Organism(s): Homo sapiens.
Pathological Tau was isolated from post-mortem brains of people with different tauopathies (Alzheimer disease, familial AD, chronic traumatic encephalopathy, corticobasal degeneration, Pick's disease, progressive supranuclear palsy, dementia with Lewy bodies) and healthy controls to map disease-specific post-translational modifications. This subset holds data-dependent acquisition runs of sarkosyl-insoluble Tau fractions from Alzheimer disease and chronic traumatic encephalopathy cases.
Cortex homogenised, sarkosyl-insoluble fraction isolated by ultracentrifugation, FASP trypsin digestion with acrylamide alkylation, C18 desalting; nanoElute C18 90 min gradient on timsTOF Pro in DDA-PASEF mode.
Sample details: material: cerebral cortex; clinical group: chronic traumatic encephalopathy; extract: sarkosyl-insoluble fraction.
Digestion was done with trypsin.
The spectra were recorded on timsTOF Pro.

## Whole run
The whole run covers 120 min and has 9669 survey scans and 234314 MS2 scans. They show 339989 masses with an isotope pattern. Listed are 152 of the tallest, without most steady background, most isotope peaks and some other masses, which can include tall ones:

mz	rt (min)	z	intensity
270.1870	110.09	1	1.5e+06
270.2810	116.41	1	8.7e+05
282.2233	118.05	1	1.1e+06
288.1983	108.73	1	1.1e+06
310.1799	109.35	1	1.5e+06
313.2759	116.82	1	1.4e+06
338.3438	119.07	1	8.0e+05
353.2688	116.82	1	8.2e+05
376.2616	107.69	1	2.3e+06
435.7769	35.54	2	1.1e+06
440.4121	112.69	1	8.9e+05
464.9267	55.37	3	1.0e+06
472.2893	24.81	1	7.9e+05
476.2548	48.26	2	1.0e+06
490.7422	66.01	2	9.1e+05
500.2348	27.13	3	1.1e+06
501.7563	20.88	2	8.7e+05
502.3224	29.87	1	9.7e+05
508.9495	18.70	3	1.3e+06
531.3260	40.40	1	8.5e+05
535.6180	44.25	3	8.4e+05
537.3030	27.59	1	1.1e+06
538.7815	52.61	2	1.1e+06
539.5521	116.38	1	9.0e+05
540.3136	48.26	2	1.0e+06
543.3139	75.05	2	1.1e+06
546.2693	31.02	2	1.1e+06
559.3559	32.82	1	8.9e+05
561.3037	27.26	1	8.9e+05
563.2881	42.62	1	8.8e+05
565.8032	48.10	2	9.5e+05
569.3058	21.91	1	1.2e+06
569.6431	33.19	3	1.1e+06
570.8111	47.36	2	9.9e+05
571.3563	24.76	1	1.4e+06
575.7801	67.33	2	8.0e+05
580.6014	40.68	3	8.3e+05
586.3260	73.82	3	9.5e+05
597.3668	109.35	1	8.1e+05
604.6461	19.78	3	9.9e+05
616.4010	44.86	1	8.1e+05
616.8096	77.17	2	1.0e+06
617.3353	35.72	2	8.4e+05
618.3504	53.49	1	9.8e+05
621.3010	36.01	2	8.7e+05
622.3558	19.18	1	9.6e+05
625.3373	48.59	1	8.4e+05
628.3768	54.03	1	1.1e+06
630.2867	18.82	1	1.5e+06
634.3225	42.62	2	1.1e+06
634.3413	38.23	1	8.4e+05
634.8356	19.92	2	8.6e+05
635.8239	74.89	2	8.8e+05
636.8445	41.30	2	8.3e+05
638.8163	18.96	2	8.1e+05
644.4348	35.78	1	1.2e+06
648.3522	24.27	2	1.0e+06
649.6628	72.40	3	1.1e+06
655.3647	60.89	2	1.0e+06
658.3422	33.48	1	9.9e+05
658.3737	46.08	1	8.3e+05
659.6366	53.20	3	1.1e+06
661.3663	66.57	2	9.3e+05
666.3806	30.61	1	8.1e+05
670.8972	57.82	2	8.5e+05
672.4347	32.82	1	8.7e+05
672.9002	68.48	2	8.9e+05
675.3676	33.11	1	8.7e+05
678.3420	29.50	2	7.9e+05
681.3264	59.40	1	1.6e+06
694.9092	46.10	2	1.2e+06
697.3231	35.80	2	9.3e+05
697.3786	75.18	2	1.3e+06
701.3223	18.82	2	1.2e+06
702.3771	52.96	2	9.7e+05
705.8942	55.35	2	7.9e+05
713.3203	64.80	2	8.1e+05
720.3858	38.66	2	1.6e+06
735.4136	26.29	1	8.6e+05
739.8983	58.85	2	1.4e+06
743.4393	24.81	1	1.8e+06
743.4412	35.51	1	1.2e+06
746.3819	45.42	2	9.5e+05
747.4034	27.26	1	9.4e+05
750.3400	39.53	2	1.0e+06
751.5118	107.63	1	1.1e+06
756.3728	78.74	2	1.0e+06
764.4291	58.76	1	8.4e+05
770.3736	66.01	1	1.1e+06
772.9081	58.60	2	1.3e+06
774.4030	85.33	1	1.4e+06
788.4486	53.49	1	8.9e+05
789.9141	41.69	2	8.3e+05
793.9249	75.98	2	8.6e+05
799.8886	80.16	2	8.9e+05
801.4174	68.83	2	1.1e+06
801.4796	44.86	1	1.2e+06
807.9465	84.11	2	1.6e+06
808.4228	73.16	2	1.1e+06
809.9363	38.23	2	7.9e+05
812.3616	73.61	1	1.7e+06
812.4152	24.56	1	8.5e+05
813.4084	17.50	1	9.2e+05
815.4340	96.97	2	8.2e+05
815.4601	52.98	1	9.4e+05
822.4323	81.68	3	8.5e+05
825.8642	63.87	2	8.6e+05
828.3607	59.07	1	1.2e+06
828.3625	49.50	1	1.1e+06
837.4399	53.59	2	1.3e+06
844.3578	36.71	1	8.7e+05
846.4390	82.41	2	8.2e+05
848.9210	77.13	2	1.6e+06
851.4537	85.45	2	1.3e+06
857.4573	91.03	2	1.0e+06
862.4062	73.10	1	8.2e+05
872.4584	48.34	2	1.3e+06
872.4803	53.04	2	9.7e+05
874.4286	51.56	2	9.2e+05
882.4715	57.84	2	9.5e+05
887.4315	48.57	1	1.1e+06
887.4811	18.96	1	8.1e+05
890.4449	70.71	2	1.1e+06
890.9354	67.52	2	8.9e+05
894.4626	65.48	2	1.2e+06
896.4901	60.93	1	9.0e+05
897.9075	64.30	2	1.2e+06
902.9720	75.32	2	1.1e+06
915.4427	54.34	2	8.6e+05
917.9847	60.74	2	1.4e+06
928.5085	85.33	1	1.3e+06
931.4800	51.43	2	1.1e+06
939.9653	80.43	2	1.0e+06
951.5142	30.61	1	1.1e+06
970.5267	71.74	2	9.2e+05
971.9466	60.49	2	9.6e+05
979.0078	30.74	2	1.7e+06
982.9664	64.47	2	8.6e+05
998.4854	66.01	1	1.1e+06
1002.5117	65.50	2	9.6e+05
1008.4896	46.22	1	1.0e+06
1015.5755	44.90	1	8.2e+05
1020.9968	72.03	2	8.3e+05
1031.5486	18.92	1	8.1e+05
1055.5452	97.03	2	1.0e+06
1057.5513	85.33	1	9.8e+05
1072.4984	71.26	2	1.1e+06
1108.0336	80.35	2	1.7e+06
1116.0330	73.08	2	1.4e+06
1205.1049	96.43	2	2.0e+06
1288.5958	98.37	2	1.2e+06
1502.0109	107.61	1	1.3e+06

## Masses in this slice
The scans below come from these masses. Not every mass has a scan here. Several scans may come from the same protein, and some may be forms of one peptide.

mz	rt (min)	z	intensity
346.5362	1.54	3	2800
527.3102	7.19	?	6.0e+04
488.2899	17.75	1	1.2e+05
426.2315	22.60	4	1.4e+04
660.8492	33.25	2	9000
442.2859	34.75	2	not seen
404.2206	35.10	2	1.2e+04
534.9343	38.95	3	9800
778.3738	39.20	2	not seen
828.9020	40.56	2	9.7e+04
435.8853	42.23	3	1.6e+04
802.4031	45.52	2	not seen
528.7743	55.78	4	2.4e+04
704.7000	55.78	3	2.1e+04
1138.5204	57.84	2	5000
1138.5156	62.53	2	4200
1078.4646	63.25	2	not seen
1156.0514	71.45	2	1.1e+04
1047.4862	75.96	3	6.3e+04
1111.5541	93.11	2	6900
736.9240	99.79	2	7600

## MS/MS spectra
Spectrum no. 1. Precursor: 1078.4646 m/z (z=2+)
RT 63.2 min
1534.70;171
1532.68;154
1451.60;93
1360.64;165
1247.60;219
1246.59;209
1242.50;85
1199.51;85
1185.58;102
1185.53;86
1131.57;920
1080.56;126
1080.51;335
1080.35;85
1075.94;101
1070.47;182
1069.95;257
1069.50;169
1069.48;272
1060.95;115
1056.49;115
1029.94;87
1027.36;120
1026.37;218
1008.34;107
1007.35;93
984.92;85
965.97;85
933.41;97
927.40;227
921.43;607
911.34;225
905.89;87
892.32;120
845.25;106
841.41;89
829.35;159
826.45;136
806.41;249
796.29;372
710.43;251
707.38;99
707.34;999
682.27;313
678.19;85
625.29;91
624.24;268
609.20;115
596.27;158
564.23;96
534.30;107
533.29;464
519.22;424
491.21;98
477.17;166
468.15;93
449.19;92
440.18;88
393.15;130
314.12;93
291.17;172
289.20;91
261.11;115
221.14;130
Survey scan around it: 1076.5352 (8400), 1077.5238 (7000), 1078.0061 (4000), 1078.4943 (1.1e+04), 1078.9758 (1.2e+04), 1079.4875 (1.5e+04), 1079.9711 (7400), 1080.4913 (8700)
Labelled peaks: 291.17 y3+ +GSK, 533.29 y5+ +EI, 707.34 y6+ +C(pam), 806.41 y7+ +V, 921.43 y8+ +D, 1131.57 y10+ +PI, 1246.59 y11+ +D, 1360.64 y12+ +N, 1532.68 y14+ +GD, 927.40 y16++ +C(pam)F, 477.17 b4+, 624.24 b5+ +F, 796.29 b7+ +GD, 892.32 b8-H2O+, 1007.35 b9-H2O+, 1008.34 b9-NH3+, 1069.95 prec-NH3++, 1247.60 y11+ iso1
Top candidate: STNC(pam)FGDNDPIDVC(pam)EIGSK (prob. 0.99)
Protein: Inorganic pyrophosphatase 2, mitochondrial (PPA2, Q9H2U2)

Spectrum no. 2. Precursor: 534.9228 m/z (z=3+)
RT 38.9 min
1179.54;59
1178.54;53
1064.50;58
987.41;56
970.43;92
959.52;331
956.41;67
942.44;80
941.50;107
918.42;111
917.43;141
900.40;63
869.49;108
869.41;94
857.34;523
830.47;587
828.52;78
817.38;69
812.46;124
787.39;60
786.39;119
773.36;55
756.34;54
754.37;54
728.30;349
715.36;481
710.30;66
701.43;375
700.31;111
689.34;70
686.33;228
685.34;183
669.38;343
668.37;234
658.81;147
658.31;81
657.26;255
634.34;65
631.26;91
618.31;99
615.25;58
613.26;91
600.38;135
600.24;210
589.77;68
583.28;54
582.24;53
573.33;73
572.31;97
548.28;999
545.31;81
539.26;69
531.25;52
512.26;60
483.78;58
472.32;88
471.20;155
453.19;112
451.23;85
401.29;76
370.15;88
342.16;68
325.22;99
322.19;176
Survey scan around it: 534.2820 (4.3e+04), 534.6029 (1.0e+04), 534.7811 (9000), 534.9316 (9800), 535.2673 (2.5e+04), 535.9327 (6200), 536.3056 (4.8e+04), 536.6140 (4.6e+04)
Labelled peaks: 322.19 y2+ +FR, 451.23 y3+ +E, 548.28 y4+ +P, 685.34 y5+ +H, 786.39 y6+ +T, 917.43 y7+ +M, 1064.50 y8+ +F, 1178.54 y9+ +N, 589.77 y9++, 658.31 y10++ +H, 539.26 b5+, 686.33 b6+ +F, 817.38 b7+ +M, 918.42 b8+ +T, 531.25 y4-NH3+, 900.40 b8-H2O+, 512.26 int. IHNF, 1179.54 y9+ iso1
Top candidate: SSIHNFMTHPEFR (prob. 0.99)
Protein: Plasma membrane calcium-transporting ATPase 1 (ATP2B1, P20020)

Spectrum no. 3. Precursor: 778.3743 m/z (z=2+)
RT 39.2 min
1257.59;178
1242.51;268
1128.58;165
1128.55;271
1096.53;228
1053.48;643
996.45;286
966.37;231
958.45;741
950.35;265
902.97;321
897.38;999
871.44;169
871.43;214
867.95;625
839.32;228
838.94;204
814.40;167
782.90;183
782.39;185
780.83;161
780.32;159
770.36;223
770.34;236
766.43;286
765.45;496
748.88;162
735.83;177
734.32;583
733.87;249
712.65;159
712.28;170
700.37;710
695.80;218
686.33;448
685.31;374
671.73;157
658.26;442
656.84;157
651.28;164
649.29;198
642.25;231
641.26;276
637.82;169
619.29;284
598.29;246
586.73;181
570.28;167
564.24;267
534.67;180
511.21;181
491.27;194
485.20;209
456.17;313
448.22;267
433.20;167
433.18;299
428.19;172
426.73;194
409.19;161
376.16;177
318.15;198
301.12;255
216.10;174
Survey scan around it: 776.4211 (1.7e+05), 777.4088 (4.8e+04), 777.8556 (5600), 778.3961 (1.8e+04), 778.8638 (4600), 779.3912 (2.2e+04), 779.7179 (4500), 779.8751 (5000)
Labelled peaks: 700.37 y6+, 814.40 y7+ +N, 871.43 y8+ +G, 958.45 y9+ +S, 1128.58 y11+ +GL, 1257.59 y12+ +E, 686.33 y13++ +N, 485.20 b5+, 598.29 b6+ +L, 685.31 b7+ +S
Top candidate: SPNEGLSGNPADLER (prob. 0.99)
Protein: Plasma membrane calcium-transporting ATPase 1 (ATP2B1, P20020)

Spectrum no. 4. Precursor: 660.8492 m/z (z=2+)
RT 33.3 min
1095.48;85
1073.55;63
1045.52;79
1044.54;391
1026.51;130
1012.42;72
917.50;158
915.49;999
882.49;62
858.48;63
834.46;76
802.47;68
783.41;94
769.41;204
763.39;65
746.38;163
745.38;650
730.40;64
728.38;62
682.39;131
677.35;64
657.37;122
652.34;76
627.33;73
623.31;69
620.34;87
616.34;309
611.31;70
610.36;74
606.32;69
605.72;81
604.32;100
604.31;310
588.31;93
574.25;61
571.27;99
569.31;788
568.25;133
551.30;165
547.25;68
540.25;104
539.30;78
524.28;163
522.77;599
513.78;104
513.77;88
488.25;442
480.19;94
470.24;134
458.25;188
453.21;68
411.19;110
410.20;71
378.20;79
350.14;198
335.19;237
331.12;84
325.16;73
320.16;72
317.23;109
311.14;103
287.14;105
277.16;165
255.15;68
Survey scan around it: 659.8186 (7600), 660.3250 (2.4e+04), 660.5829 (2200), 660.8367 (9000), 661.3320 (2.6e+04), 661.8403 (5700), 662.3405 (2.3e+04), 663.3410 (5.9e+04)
Labelled peaks: 488.25 y4+, 616.34 y5+ +K, 745.38 y6+ +E, 858.48 y7+ +L, 915.49 y8+ +G, 458.25 y8++, 1044.54 y9+ +E, 522.77 y9++, 604.31 y10++ +Y, 277.16 b2+ +LY, 470.24 y4-H2O+, 1026.51 y9-H2O+, 513.77 y9-H2O++, 378.20 a3+, 652.34 prec-NH3++, 350.14 int. YEG
Top candidate: LYEGLEKPESR (prob. 0.99)
Protein: Plasma membrane calcium-transporting ATPase 1 (ATP2B1, P20020) (or a close relative)

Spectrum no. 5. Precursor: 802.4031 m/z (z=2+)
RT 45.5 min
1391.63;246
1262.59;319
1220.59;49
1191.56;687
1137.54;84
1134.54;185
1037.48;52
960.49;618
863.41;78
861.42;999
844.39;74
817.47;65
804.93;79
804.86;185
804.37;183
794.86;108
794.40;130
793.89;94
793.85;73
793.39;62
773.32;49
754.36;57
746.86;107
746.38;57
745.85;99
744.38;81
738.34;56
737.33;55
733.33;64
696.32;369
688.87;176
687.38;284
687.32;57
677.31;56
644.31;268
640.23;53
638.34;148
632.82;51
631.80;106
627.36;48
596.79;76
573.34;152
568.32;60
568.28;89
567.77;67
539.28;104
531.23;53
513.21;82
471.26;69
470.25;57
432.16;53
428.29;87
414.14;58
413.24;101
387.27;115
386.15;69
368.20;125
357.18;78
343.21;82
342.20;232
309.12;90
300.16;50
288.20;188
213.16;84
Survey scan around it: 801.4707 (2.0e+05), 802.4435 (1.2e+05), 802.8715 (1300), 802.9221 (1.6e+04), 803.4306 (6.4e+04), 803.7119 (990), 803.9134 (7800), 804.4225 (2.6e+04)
Labelled peaks: 288.20 y2+ +IR, 387.27 y3+ +V, 573.34 y5+ +DA, 687.38 y6+ +N, 861.42 y7+ +C(pam), 960.49 y8+ +V, 1134.54 y9+ +C(pam), 567.77 y9++, 1191.56 y10+ +G, 1262.59 y11+ +A, 631.80 y11++, 1391.63 y12+ +E, 696.32 y12++, 745.85 y13++ +V, 213.16 b2+ +IV, 342.20 b3+ +E, 413.24 b4+ +A, 470.25 b5+ +G, 644.31 b6+ +C(pam), 844.39 y7-NH3+, 687.32 y12-H2O++, 793.39 prec-H2O++, 793.89 prec-NH3++, 300.16 int. VEA, 357.18 int. VEAG, 432.16 int. EAGC(pam), 568.28 y9++ iso1, 794.40 prec-NH3++ iso1
Top candidate: IVEAGC(pam)VC(pam)NDAVIR (prob. 0.99)
Protein: Calcium-transporting ATPase type 2C member 1 (ATP2C1, P98194)

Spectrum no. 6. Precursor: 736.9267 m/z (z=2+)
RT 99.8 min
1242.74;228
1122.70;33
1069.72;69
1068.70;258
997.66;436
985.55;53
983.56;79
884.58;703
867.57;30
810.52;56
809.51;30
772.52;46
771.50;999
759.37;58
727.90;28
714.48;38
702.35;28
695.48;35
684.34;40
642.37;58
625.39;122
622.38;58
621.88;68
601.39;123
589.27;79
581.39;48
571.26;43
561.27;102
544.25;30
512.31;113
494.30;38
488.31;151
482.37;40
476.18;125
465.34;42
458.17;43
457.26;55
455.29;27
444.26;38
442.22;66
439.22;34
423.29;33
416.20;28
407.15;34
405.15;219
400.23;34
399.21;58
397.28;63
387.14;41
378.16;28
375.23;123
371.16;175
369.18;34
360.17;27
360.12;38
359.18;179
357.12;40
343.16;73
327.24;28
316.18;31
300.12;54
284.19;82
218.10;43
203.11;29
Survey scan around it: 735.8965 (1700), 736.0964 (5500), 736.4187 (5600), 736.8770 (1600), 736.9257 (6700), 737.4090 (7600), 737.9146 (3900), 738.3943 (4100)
Labelled peaks: 375.23 y3+ +DLK, 488.31 y4+ +L, 601.39 y5+ +L, 714.48 y6+ +L, 771.50 y7+ +G, 884.58 y8+ +L, 997.66 y9+ +L, 1068.70 y10+ +A, 1242.74 y11+ +C(pam), 621.88 y11++, 405.15 b3+ +TEC(pam), 476.18 b4+ +A, 589.27 b5+ +L, 702.35 b6+ +L, 759.37 b7+ +G, 985.55 b9+ +LL, 867.57 y8-NH3+, 387.14 b3-H2O+, 458.17 b4-H2O+, 571.26 b5-H2O+, 684.34 b6-H2O+, 561.27 a5+, 284.19 int. LLG, 359.18 int. C(pam)AL, 397.28 int. LLGL, 455.29 int. LLLD
Top candidate: TEC(pam)ALLGLLLDLK (prob. 0.99)
Protein: Plasma membrane calcium-transporting ATPase 1 (ATP2B1, P20020)

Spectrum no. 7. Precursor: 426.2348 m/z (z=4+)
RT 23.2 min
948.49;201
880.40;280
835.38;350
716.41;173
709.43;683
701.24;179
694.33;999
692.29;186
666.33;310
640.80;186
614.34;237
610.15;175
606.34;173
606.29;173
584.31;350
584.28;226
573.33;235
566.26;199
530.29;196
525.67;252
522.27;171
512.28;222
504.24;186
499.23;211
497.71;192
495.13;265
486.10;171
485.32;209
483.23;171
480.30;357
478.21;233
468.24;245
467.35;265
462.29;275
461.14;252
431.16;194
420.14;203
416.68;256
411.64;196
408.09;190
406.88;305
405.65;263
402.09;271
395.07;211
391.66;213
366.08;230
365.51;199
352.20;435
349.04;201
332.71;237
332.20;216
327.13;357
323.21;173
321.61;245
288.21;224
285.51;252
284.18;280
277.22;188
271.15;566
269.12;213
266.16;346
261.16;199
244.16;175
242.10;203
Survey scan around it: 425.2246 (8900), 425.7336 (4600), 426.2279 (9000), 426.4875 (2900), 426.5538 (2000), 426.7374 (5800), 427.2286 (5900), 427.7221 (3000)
Labelled peaks: 284.18 y2+ +HK, 480.30 y4+ +PV, 709.43 y6+ +TK, 271.15 b2+ +RN, 483.23 b4+ +PD, 566.26 b5+ +T(-h2o), 694.33 b6+ +Q, 880.40 b7+ +W, 666.33 a6+
Top candidate: RNPDT(-h2o)QWITKPVHK (prob. 0.70)
Protein: Large ribosomal subunit protein eL15 (RPL15, P61313), if the peptide is right

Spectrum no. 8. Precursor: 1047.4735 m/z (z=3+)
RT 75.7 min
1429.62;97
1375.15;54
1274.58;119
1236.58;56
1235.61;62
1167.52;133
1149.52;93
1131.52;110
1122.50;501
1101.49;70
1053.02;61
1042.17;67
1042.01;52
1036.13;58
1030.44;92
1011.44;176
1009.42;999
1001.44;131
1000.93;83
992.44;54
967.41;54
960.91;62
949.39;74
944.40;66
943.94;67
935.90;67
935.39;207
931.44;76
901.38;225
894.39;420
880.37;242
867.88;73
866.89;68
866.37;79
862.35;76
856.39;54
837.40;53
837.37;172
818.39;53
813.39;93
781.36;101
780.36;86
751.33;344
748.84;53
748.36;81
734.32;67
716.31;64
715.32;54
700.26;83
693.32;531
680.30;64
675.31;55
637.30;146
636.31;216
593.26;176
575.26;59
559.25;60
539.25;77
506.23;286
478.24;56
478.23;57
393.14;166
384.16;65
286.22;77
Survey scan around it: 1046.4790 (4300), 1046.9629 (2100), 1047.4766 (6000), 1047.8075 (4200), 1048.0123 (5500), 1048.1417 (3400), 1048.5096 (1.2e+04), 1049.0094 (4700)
Labelled peaks: 506.23 y4+, 593.26 y5+ +S, 680.30 y6+ +S, 781.36 y7+ +T, 944.40 y8+ +Y, 1274.58 b22++, 575.26 y5-H2O+, 693.32 b6-NH3+
Top candidate: EERPPTLSASFRTMAEFMDYTSSQC(pam)GK (prob. 0.60)
Protein: A-kinase-interacting protein 1 (AKIP1, Q9NQ31), if the peptide is right

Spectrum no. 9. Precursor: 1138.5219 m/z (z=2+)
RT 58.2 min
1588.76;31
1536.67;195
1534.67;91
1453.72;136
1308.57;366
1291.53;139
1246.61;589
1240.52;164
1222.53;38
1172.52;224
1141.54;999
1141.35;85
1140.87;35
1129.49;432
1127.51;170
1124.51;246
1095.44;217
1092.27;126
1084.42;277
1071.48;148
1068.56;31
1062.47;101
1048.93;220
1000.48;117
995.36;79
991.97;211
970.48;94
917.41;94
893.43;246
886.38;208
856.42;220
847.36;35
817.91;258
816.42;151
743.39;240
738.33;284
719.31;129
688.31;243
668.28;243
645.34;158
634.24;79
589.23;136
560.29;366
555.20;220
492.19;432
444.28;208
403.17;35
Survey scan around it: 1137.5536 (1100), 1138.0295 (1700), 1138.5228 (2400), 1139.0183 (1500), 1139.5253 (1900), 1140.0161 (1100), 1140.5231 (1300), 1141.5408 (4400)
Labelled peaks: 645.34 y7+, 1588.76 y16+, 492.19 b5+, 589.23 b6+ +P, 688.31 b7+ +V, 1308.57 b13+, 1534.67 b15+ +PE
Top candidate: SAMDSPVPASM(ox)FAPEPSSPGAAR (prob. 0.90)
Protein: GTP-binding protein 1 (GTPBP1, O00178)

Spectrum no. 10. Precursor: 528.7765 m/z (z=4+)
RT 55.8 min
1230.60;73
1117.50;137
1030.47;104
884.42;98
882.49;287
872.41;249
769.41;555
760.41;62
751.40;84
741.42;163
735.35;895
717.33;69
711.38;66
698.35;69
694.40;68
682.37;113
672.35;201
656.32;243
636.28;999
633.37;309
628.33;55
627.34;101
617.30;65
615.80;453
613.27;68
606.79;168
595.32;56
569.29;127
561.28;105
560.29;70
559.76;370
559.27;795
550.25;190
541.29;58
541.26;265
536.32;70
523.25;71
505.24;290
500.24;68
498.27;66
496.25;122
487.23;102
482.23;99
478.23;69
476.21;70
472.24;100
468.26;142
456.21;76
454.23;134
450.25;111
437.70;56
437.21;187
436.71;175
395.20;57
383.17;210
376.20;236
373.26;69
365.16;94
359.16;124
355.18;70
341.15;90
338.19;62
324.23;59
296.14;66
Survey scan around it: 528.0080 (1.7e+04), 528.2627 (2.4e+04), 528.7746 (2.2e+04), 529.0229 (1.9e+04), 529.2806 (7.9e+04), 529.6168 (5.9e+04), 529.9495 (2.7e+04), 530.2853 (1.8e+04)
Labelled peaks: 376.20 y4+, 505.24 y5+ +E, 636.28 y6+ +M, 735.35 y7+ +V, 872.41 y8+ +H, 436.71 y8++, 487.23 y9++ +T, 1030.47 y10+ +G, 1117.50 y11+ +S, 1230.60 y12+ +L, 615.80 y12++, 672.35 y13++ +L, 559.27 b5+, 656.32 b6+ +P, 769.41 b7+ +L, 882.49 b8+ +L, 717.33 y7-H2O+, 550.25 y11-H2O++, 606.79 y12-H2O++, 541.26 b5-H2O+, 751.40 b7-H2O+, 628.33 a6+, 741.42 a7+, 296.14 int. GTH, 359.16 int. DKD, 383.17 int. SGTH, 395.20 int. GTHV, 456.21 int. DKDP, 472.24 int. LDKD, 437.21 y8++ iso1
Top candidate: SLDKDPLLLSGTHVMEGSGR (prob. 0.99)
Protein: Plasma membrane calcium-transporting ATPase 1 (ATP2B1, P20020)

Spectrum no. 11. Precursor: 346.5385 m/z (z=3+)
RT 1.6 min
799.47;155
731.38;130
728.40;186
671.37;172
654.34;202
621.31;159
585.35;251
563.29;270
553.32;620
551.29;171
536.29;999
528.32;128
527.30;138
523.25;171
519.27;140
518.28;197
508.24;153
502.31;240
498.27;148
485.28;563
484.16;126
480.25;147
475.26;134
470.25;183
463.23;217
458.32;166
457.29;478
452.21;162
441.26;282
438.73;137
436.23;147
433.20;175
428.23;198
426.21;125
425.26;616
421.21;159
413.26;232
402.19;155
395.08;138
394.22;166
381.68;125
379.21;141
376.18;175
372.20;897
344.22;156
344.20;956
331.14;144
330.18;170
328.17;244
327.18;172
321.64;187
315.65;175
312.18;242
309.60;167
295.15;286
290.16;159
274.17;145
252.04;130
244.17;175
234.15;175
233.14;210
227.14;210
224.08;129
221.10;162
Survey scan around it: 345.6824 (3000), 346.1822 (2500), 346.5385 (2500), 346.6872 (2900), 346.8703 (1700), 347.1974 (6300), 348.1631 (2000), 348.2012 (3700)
Labelled peaks: 312.18 y2+ +HR, 425.26 y3+ +L, 553.32 y4+ +Q, 441.26 y7++ +NTL, 372.20 b3+ +RNT, 485.28 b4+ +L, 295.15 y2-NH3+, 536.29 y4-NH3+, 344.20 a3+, 457.29 a4+
Top candidate: RNTLQLHR (prob. 0.99)
Protein: Large ribosomal subunit protein eL15 (RPL15, P61313)

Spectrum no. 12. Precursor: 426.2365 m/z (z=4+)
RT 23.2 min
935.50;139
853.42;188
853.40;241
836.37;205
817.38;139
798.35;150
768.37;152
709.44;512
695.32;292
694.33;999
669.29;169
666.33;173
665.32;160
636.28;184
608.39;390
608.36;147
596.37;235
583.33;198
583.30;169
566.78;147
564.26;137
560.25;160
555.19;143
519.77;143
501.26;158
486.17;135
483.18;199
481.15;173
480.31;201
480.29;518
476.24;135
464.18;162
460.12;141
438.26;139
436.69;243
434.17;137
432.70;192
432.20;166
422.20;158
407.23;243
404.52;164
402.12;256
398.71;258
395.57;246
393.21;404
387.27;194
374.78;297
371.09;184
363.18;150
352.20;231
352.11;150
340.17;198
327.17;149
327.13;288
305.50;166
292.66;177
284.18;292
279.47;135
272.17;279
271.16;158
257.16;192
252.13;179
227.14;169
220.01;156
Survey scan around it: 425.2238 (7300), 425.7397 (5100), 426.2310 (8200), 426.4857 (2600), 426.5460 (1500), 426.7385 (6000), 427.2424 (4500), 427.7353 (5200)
Labelled peaks: 284.18 y2+ +HK, 480.29 y4+ +PV, 608.39 y5+ +K, 709.44 y6+ +T, 407.23 y10+++, 694.33 b6+, 432.20 b7-NH3++, 666.33 a6+, 327.13 int. NPD
Top candidate: RNPDT(-h2o)QWITKPVHK (prob. 0.25) / RNPD(-h2o)TQWITKPVHK (prob. 0.15)
Protein: Large ribosomal subunit protein eL15 (RPL15, P61313), if the peptide is right

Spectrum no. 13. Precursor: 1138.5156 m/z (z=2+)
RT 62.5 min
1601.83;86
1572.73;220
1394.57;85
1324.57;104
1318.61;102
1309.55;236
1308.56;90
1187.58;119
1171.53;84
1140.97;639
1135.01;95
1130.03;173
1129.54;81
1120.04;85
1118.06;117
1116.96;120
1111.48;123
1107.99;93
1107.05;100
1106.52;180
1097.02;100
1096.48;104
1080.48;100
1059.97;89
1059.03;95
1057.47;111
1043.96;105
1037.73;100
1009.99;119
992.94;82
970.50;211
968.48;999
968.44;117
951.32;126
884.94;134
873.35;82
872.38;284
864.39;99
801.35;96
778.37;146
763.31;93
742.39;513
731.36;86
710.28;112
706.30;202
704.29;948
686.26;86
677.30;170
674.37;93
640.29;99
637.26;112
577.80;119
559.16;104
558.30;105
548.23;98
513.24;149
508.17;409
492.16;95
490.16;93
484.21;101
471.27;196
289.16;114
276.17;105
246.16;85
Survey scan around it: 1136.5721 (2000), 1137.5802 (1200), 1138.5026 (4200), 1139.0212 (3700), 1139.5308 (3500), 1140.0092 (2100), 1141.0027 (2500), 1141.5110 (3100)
Labelled peaks: 246.16 y2+ +AR, 471.27 y5+ +PGA, 558.30 y6+ +S, 742.39 y8+ +PS, 968.48 y10+ +PE, 1572.73 y16+, 884.94 y18++ +PV, 508.17 b5+, 704.29 b7+ +PV, 801.35 b8+ +P, 872.38 b9+ +A, 1308.56 b13+, 778.37 y16-NH3++, 490.16 b5-H2O+, 640.29 b7-CH4SO+, 1106.52 prec-CH4SO++
Top candidate: SAM(ox)DSPVPASMFAPEPSSPGAAR (prob. 0.90)
Protein: GTP-binding protein 1 (GTPBP1, O00178)

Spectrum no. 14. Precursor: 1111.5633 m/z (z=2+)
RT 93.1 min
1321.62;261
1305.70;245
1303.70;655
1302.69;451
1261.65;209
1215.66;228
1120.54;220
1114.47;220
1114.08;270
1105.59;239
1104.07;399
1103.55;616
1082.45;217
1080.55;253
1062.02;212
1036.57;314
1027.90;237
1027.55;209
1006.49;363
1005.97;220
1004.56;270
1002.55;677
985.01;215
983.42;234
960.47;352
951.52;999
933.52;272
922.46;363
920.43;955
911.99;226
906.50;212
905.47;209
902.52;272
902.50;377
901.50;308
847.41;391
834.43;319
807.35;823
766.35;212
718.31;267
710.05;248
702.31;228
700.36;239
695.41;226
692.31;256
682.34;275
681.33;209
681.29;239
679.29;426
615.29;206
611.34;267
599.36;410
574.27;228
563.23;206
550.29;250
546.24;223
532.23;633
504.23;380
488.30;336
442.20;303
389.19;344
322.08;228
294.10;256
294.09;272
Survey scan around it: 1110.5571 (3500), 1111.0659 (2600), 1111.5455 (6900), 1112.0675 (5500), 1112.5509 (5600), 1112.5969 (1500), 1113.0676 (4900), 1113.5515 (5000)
Labelled peaks: 488.30 y4+, 901.50 y8+, 1002.55 y9+ +T, 1215.66 y11+ +NV, 1302.69 y12+ +S, 902.50 y16++, 322.08 b2+ +M(ox)C(pam), 532.23 b4+ +PI, 679.29 b5+ +F, 807.35 b6+ +Q, 920.43 b7+ +I, 1321.62 b11+, 294.09 a2+, 504.23 a4+, 599.36 int. PIFQI, 1303.70 y12+ iso1
Top candidate: M(ox)C(pam)PIFQISNVTGENLDLLK (prob. 0.99)
Protein: GTP-binding protein 1 (GTPBP1, O00178)

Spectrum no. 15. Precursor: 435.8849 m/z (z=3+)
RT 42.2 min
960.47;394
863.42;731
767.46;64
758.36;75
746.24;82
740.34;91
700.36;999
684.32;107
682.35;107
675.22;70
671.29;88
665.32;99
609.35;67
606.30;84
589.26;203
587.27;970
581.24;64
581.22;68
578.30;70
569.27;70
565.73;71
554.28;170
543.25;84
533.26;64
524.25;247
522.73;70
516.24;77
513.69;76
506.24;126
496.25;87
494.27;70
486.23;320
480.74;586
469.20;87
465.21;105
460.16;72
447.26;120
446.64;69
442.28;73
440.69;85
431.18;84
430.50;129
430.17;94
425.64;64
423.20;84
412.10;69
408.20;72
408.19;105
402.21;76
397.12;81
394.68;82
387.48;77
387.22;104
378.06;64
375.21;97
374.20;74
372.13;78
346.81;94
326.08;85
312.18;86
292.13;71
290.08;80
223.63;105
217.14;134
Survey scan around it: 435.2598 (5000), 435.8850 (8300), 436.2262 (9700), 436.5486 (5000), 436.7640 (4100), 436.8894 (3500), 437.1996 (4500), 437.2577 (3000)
Labelled peaks: 312.18 y2+ +HR, 486.23 y3+ +C(pam), 587.27 y4+ +T, 700.36 y5+ +I, 863.42 y6+ +Y, 960.47 y7+ +P, 480.74 y7++, 554.28 y8++ +F, 402.21 y9+++ +P, 606.30 b5+, 469.20 y3-NH3+, 569.27 y4-H2O+, 682.35 y5-H2O+, 423.20 y6-H2O++, 578.30 a5+
Top candidate: TPFPYITC(pam)HR (prob. 0.99)
Protein: Isoform 3 of Drebrin (DBN1, Q16643-3)

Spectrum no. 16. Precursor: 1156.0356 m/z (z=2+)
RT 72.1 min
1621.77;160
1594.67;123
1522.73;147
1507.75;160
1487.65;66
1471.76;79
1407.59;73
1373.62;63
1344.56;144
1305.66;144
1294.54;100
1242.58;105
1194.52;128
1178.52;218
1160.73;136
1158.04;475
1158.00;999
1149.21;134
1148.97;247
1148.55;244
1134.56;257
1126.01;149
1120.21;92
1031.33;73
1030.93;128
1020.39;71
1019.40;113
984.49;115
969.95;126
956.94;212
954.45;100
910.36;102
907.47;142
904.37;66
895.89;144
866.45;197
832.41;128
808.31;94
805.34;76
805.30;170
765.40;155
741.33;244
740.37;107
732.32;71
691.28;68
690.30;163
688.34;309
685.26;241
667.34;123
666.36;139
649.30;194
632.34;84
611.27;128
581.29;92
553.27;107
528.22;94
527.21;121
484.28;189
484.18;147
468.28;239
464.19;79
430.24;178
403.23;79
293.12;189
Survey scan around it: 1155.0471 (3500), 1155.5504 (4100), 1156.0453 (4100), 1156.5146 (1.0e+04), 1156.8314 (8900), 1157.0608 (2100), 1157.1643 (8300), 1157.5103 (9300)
Labelled peaks: 666.36 y5+, 765.40 y6+ +V, 866.45 y7+ +T, 527.21 b4+, 805.30 b6+ +YD, 904.37 b7+ +V, 1019.40 b8+ +D
Top candidate: YAYEYDVDGQLQTVYLNEK (prob. 0.90)
Protein: Teneurin-3 (TENM3, Q9P273)

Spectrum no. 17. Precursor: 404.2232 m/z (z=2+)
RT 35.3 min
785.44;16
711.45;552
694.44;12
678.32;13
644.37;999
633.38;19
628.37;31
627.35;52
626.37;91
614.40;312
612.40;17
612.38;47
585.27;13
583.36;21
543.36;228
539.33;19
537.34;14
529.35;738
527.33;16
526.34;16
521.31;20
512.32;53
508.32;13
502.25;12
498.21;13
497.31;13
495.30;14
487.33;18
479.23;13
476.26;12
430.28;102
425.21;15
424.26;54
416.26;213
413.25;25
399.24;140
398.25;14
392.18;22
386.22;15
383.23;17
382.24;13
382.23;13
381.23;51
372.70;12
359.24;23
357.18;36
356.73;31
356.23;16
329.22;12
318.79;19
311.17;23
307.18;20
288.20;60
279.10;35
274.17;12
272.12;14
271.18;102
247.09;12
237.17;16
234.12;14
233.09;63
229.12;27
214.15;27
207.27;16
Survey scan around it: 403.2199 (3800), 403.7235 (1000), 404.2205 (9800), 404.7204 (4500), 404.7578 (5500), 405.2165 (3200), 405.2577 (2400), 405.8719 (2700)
Labelled peaks: 416.26 y4+, 529.35 y5+ +I, 644.37 y6+ +D, 279.10 b2+ +YD, 392.18 b3+ +I, 399.24 y4-NH3+, 512.32 y5-NH3+, 626.37 y6-H2O+, 627.35 y6-NH3+
Top candidate: YDILAGR (prob. 0.70)
Protein: Teneurin-3 (TENM3, Q9P273), if the peptide is right

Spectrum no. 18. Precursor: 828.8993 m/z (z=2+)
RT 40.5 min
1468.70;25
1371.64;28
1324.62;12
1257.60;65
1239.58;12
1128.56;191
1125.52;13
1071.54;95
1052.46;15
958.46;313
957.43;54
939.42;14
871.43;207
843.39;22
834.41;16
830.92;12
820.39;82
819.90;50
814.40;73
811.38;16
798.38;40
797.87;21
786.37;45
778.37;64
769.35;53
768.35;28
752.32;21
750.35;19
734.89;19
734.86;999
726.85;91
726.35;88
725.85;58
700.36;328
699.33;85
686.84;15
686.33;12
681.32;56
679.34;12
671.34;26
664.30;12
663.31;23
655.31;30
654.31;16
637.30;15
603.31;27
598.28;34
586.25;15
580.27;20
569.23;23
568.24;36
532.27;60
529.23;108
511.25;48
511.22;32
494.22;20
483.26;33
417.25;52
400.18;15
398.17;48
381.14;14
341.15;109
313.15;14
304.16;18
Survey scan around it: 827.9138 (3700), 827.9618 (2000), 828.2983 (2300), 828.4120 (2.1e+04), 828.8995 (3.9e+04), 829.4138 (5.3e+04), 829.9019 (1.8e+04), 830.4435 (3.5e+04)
Against scan 3, this peptide measures about 101.05 Da heavier. Shared peaks include scan 3's y6+, y7+, y8+, y9+, y11+, y12+ and y13++. Shifted by that mass: scan 3's b5+ to 586.25 (b6+ here), b6+ to 699.33 (b7+ here), b7+ to 786.37 (b8+ here).
Labelled peaks: 304.16 y2+ +ER, 417.25 y3+ +L, 532.27 y4+ +D, 603.31 y5+ +A, 700.36 y6+ +P, 814.40 y7+ +N, 871.43 y8+ +G, 958.46 y9+ +S, 1071.54 y10+ +L, 1128.56 y11+ +G, 1257.60 y12+ +E, 1371.64 y13+ +N, 686.33 y13++, 1468.70 y14+ +P, 734.86 y14++, 778.37 y15++ +S, 400.18 b4+, 529.23 b5+ +E, 586.25 b6+ +G, 699.33 b7+ +L, 786.37 b8+ +S, 843.39 b9+ +G, 957.43 b10+ +N, 1125.52 b12+ +PA, 1239.58 y12-H2O+, 725.85 y14-H2O++, 726.35 y14-NH3++, 511.22 b5-H2O+, 568.24 b6-H2O+, 681.32 b7-H2O+, 768.35 b8-H2O+, 939.42 b10-H2O+, 671.34 a7+, 819.90 prec-H2O++, 820.39 prec-NH3++, 341.15 int. PNE, 398.17 int. PNEG, 511.25 int. PNEGL, 598.28 int. PNEGLS, 686.84 y13++ iso1, 726.85 y14-NH3++ iso1
Top candidate: TSPNEGLSGNPADLER (prob. 0.99)
Protein: Plasma membrane calcium-transporting ATPase 1 (ATP2B1, P20020)

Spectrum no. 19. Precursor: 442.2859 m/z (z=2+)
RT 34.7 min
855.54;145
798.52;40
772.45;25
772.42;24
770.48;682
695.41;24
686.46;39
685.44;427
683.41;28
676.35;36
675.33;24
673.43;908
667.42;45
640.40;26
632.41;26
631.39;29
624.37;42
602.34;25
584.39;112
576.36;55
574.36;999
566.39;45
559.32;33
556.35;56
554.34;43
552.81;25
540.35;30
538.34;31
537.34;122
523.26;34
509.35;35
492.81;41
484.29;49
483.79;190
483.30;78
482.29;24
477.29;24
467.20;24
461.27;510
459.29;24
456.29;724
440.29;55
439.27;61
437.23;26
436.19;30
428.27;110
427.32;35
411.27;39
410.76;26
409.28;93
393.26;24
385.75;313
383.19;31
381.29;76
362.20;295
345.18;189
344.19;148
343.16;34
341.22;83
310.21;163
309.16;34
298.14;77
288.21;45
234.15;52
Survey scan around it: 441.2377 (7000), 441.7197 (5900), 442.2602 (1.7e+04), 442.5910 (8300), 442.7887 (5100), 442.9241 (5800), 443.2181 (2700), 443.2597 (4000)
Labelled peaks: 234.15 y2+ +SK, 362.20 y3+ +Q, 461.27 y4+ +V, 574.36 y5+ +L, 673.43 y6+ +V, 770.48 y7+ +P, 385.75 y7++, 310.21 b3+ +IPV, 344.19 y3-H2O+, 556.35 y5-H2O+, 341.22 int. LVQ, 409.28 int. PVLV, 440.29 int. VLVQ, 537.34 int. PVLVQ, 624.37 int. PVLVQS
Top candidate: IPVLVQSK (prob. 0.95)
Protein: GTP-binding protein 1 (GTPBP1, O00178)

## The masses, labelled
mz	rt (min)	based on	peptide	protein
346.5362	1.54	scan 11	RNTLQLHR	RPL15
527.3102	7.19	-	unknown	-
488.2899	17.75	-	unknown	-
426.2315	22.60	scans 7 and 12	RNPDT(-h2o)QWITKPVHK (uncertain)	RPL15, if the peptide is right
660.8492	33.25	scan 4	LYEGLEKPESR	ATP2B1 (or a close relative)
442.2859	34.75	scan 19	IPVLVQSK	GTPBP1
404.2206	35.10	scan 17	YDILAGR (uncertain)	TENM3, if the peptide is right
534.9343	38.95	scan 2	SSIHNFMTHPEFR	ATP2B1
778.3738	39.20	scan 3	SPNEGLSGNPADLER	ATP2B1
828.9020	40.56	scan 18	TSPNEGLSGNPADLER	ATP2B1
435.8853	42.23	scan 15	TPFPYITC(pam)HR	DBN1
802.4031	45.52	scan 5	IVEAGC(pam)VC(pam)NDAVIR	ATP2C1
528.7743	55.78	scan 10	SLDKDPLLLSGTHVMEGSGR	ATP2B1
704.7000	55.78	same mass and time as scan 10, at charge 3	SLDKDPLLLSGTHVMEGSGR	ATP2B1
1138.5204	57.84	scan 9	SAMDSPVPASM(ox)FAPEPSSPGAAR	GTPBP1
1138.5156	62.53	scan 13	SAM(ox)DSPVPASMFAPEPSSPGAAR	GTPBP1
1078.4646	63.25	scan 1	STNC(pam)FGDNDPIDVC(pam)EIGSK	PPA2
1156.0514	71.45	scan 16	YAYEYDVDGQLQTVYLNEK	TENM3
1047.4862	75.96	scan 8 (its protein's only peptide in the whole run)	EERPPTLSASFRTMAEFMDYTSSQC(pam)GK (uncertain)	AKIP1, if the peptide is right (rests on one peptide)
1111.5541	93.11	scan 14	M(ox)C(pam)PIFQISNVTGENLDLLK	GTPBP1
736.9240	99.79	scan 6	TEC(pam)ALLGLLLDLK	ATP2B1

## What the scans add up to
- Scans 2, 3, 4, 6, 10 and 18: 6 peptides of Plasma membrane calcium-transporting ATPase 1 (ATP2B1, P20020). These scans cover residues 65-80, 253-272, 545-557 and 1128-1151 of its 1220 residues. 1 of the peptides could also come from a close relative.
- Scans 9, 13, 14 and 19: 3 peptides of GTP-binding protein 1 (GTPBP1, O00178). These scans cover residues 8-30, 337-344 and 359-377 of its 669 residues.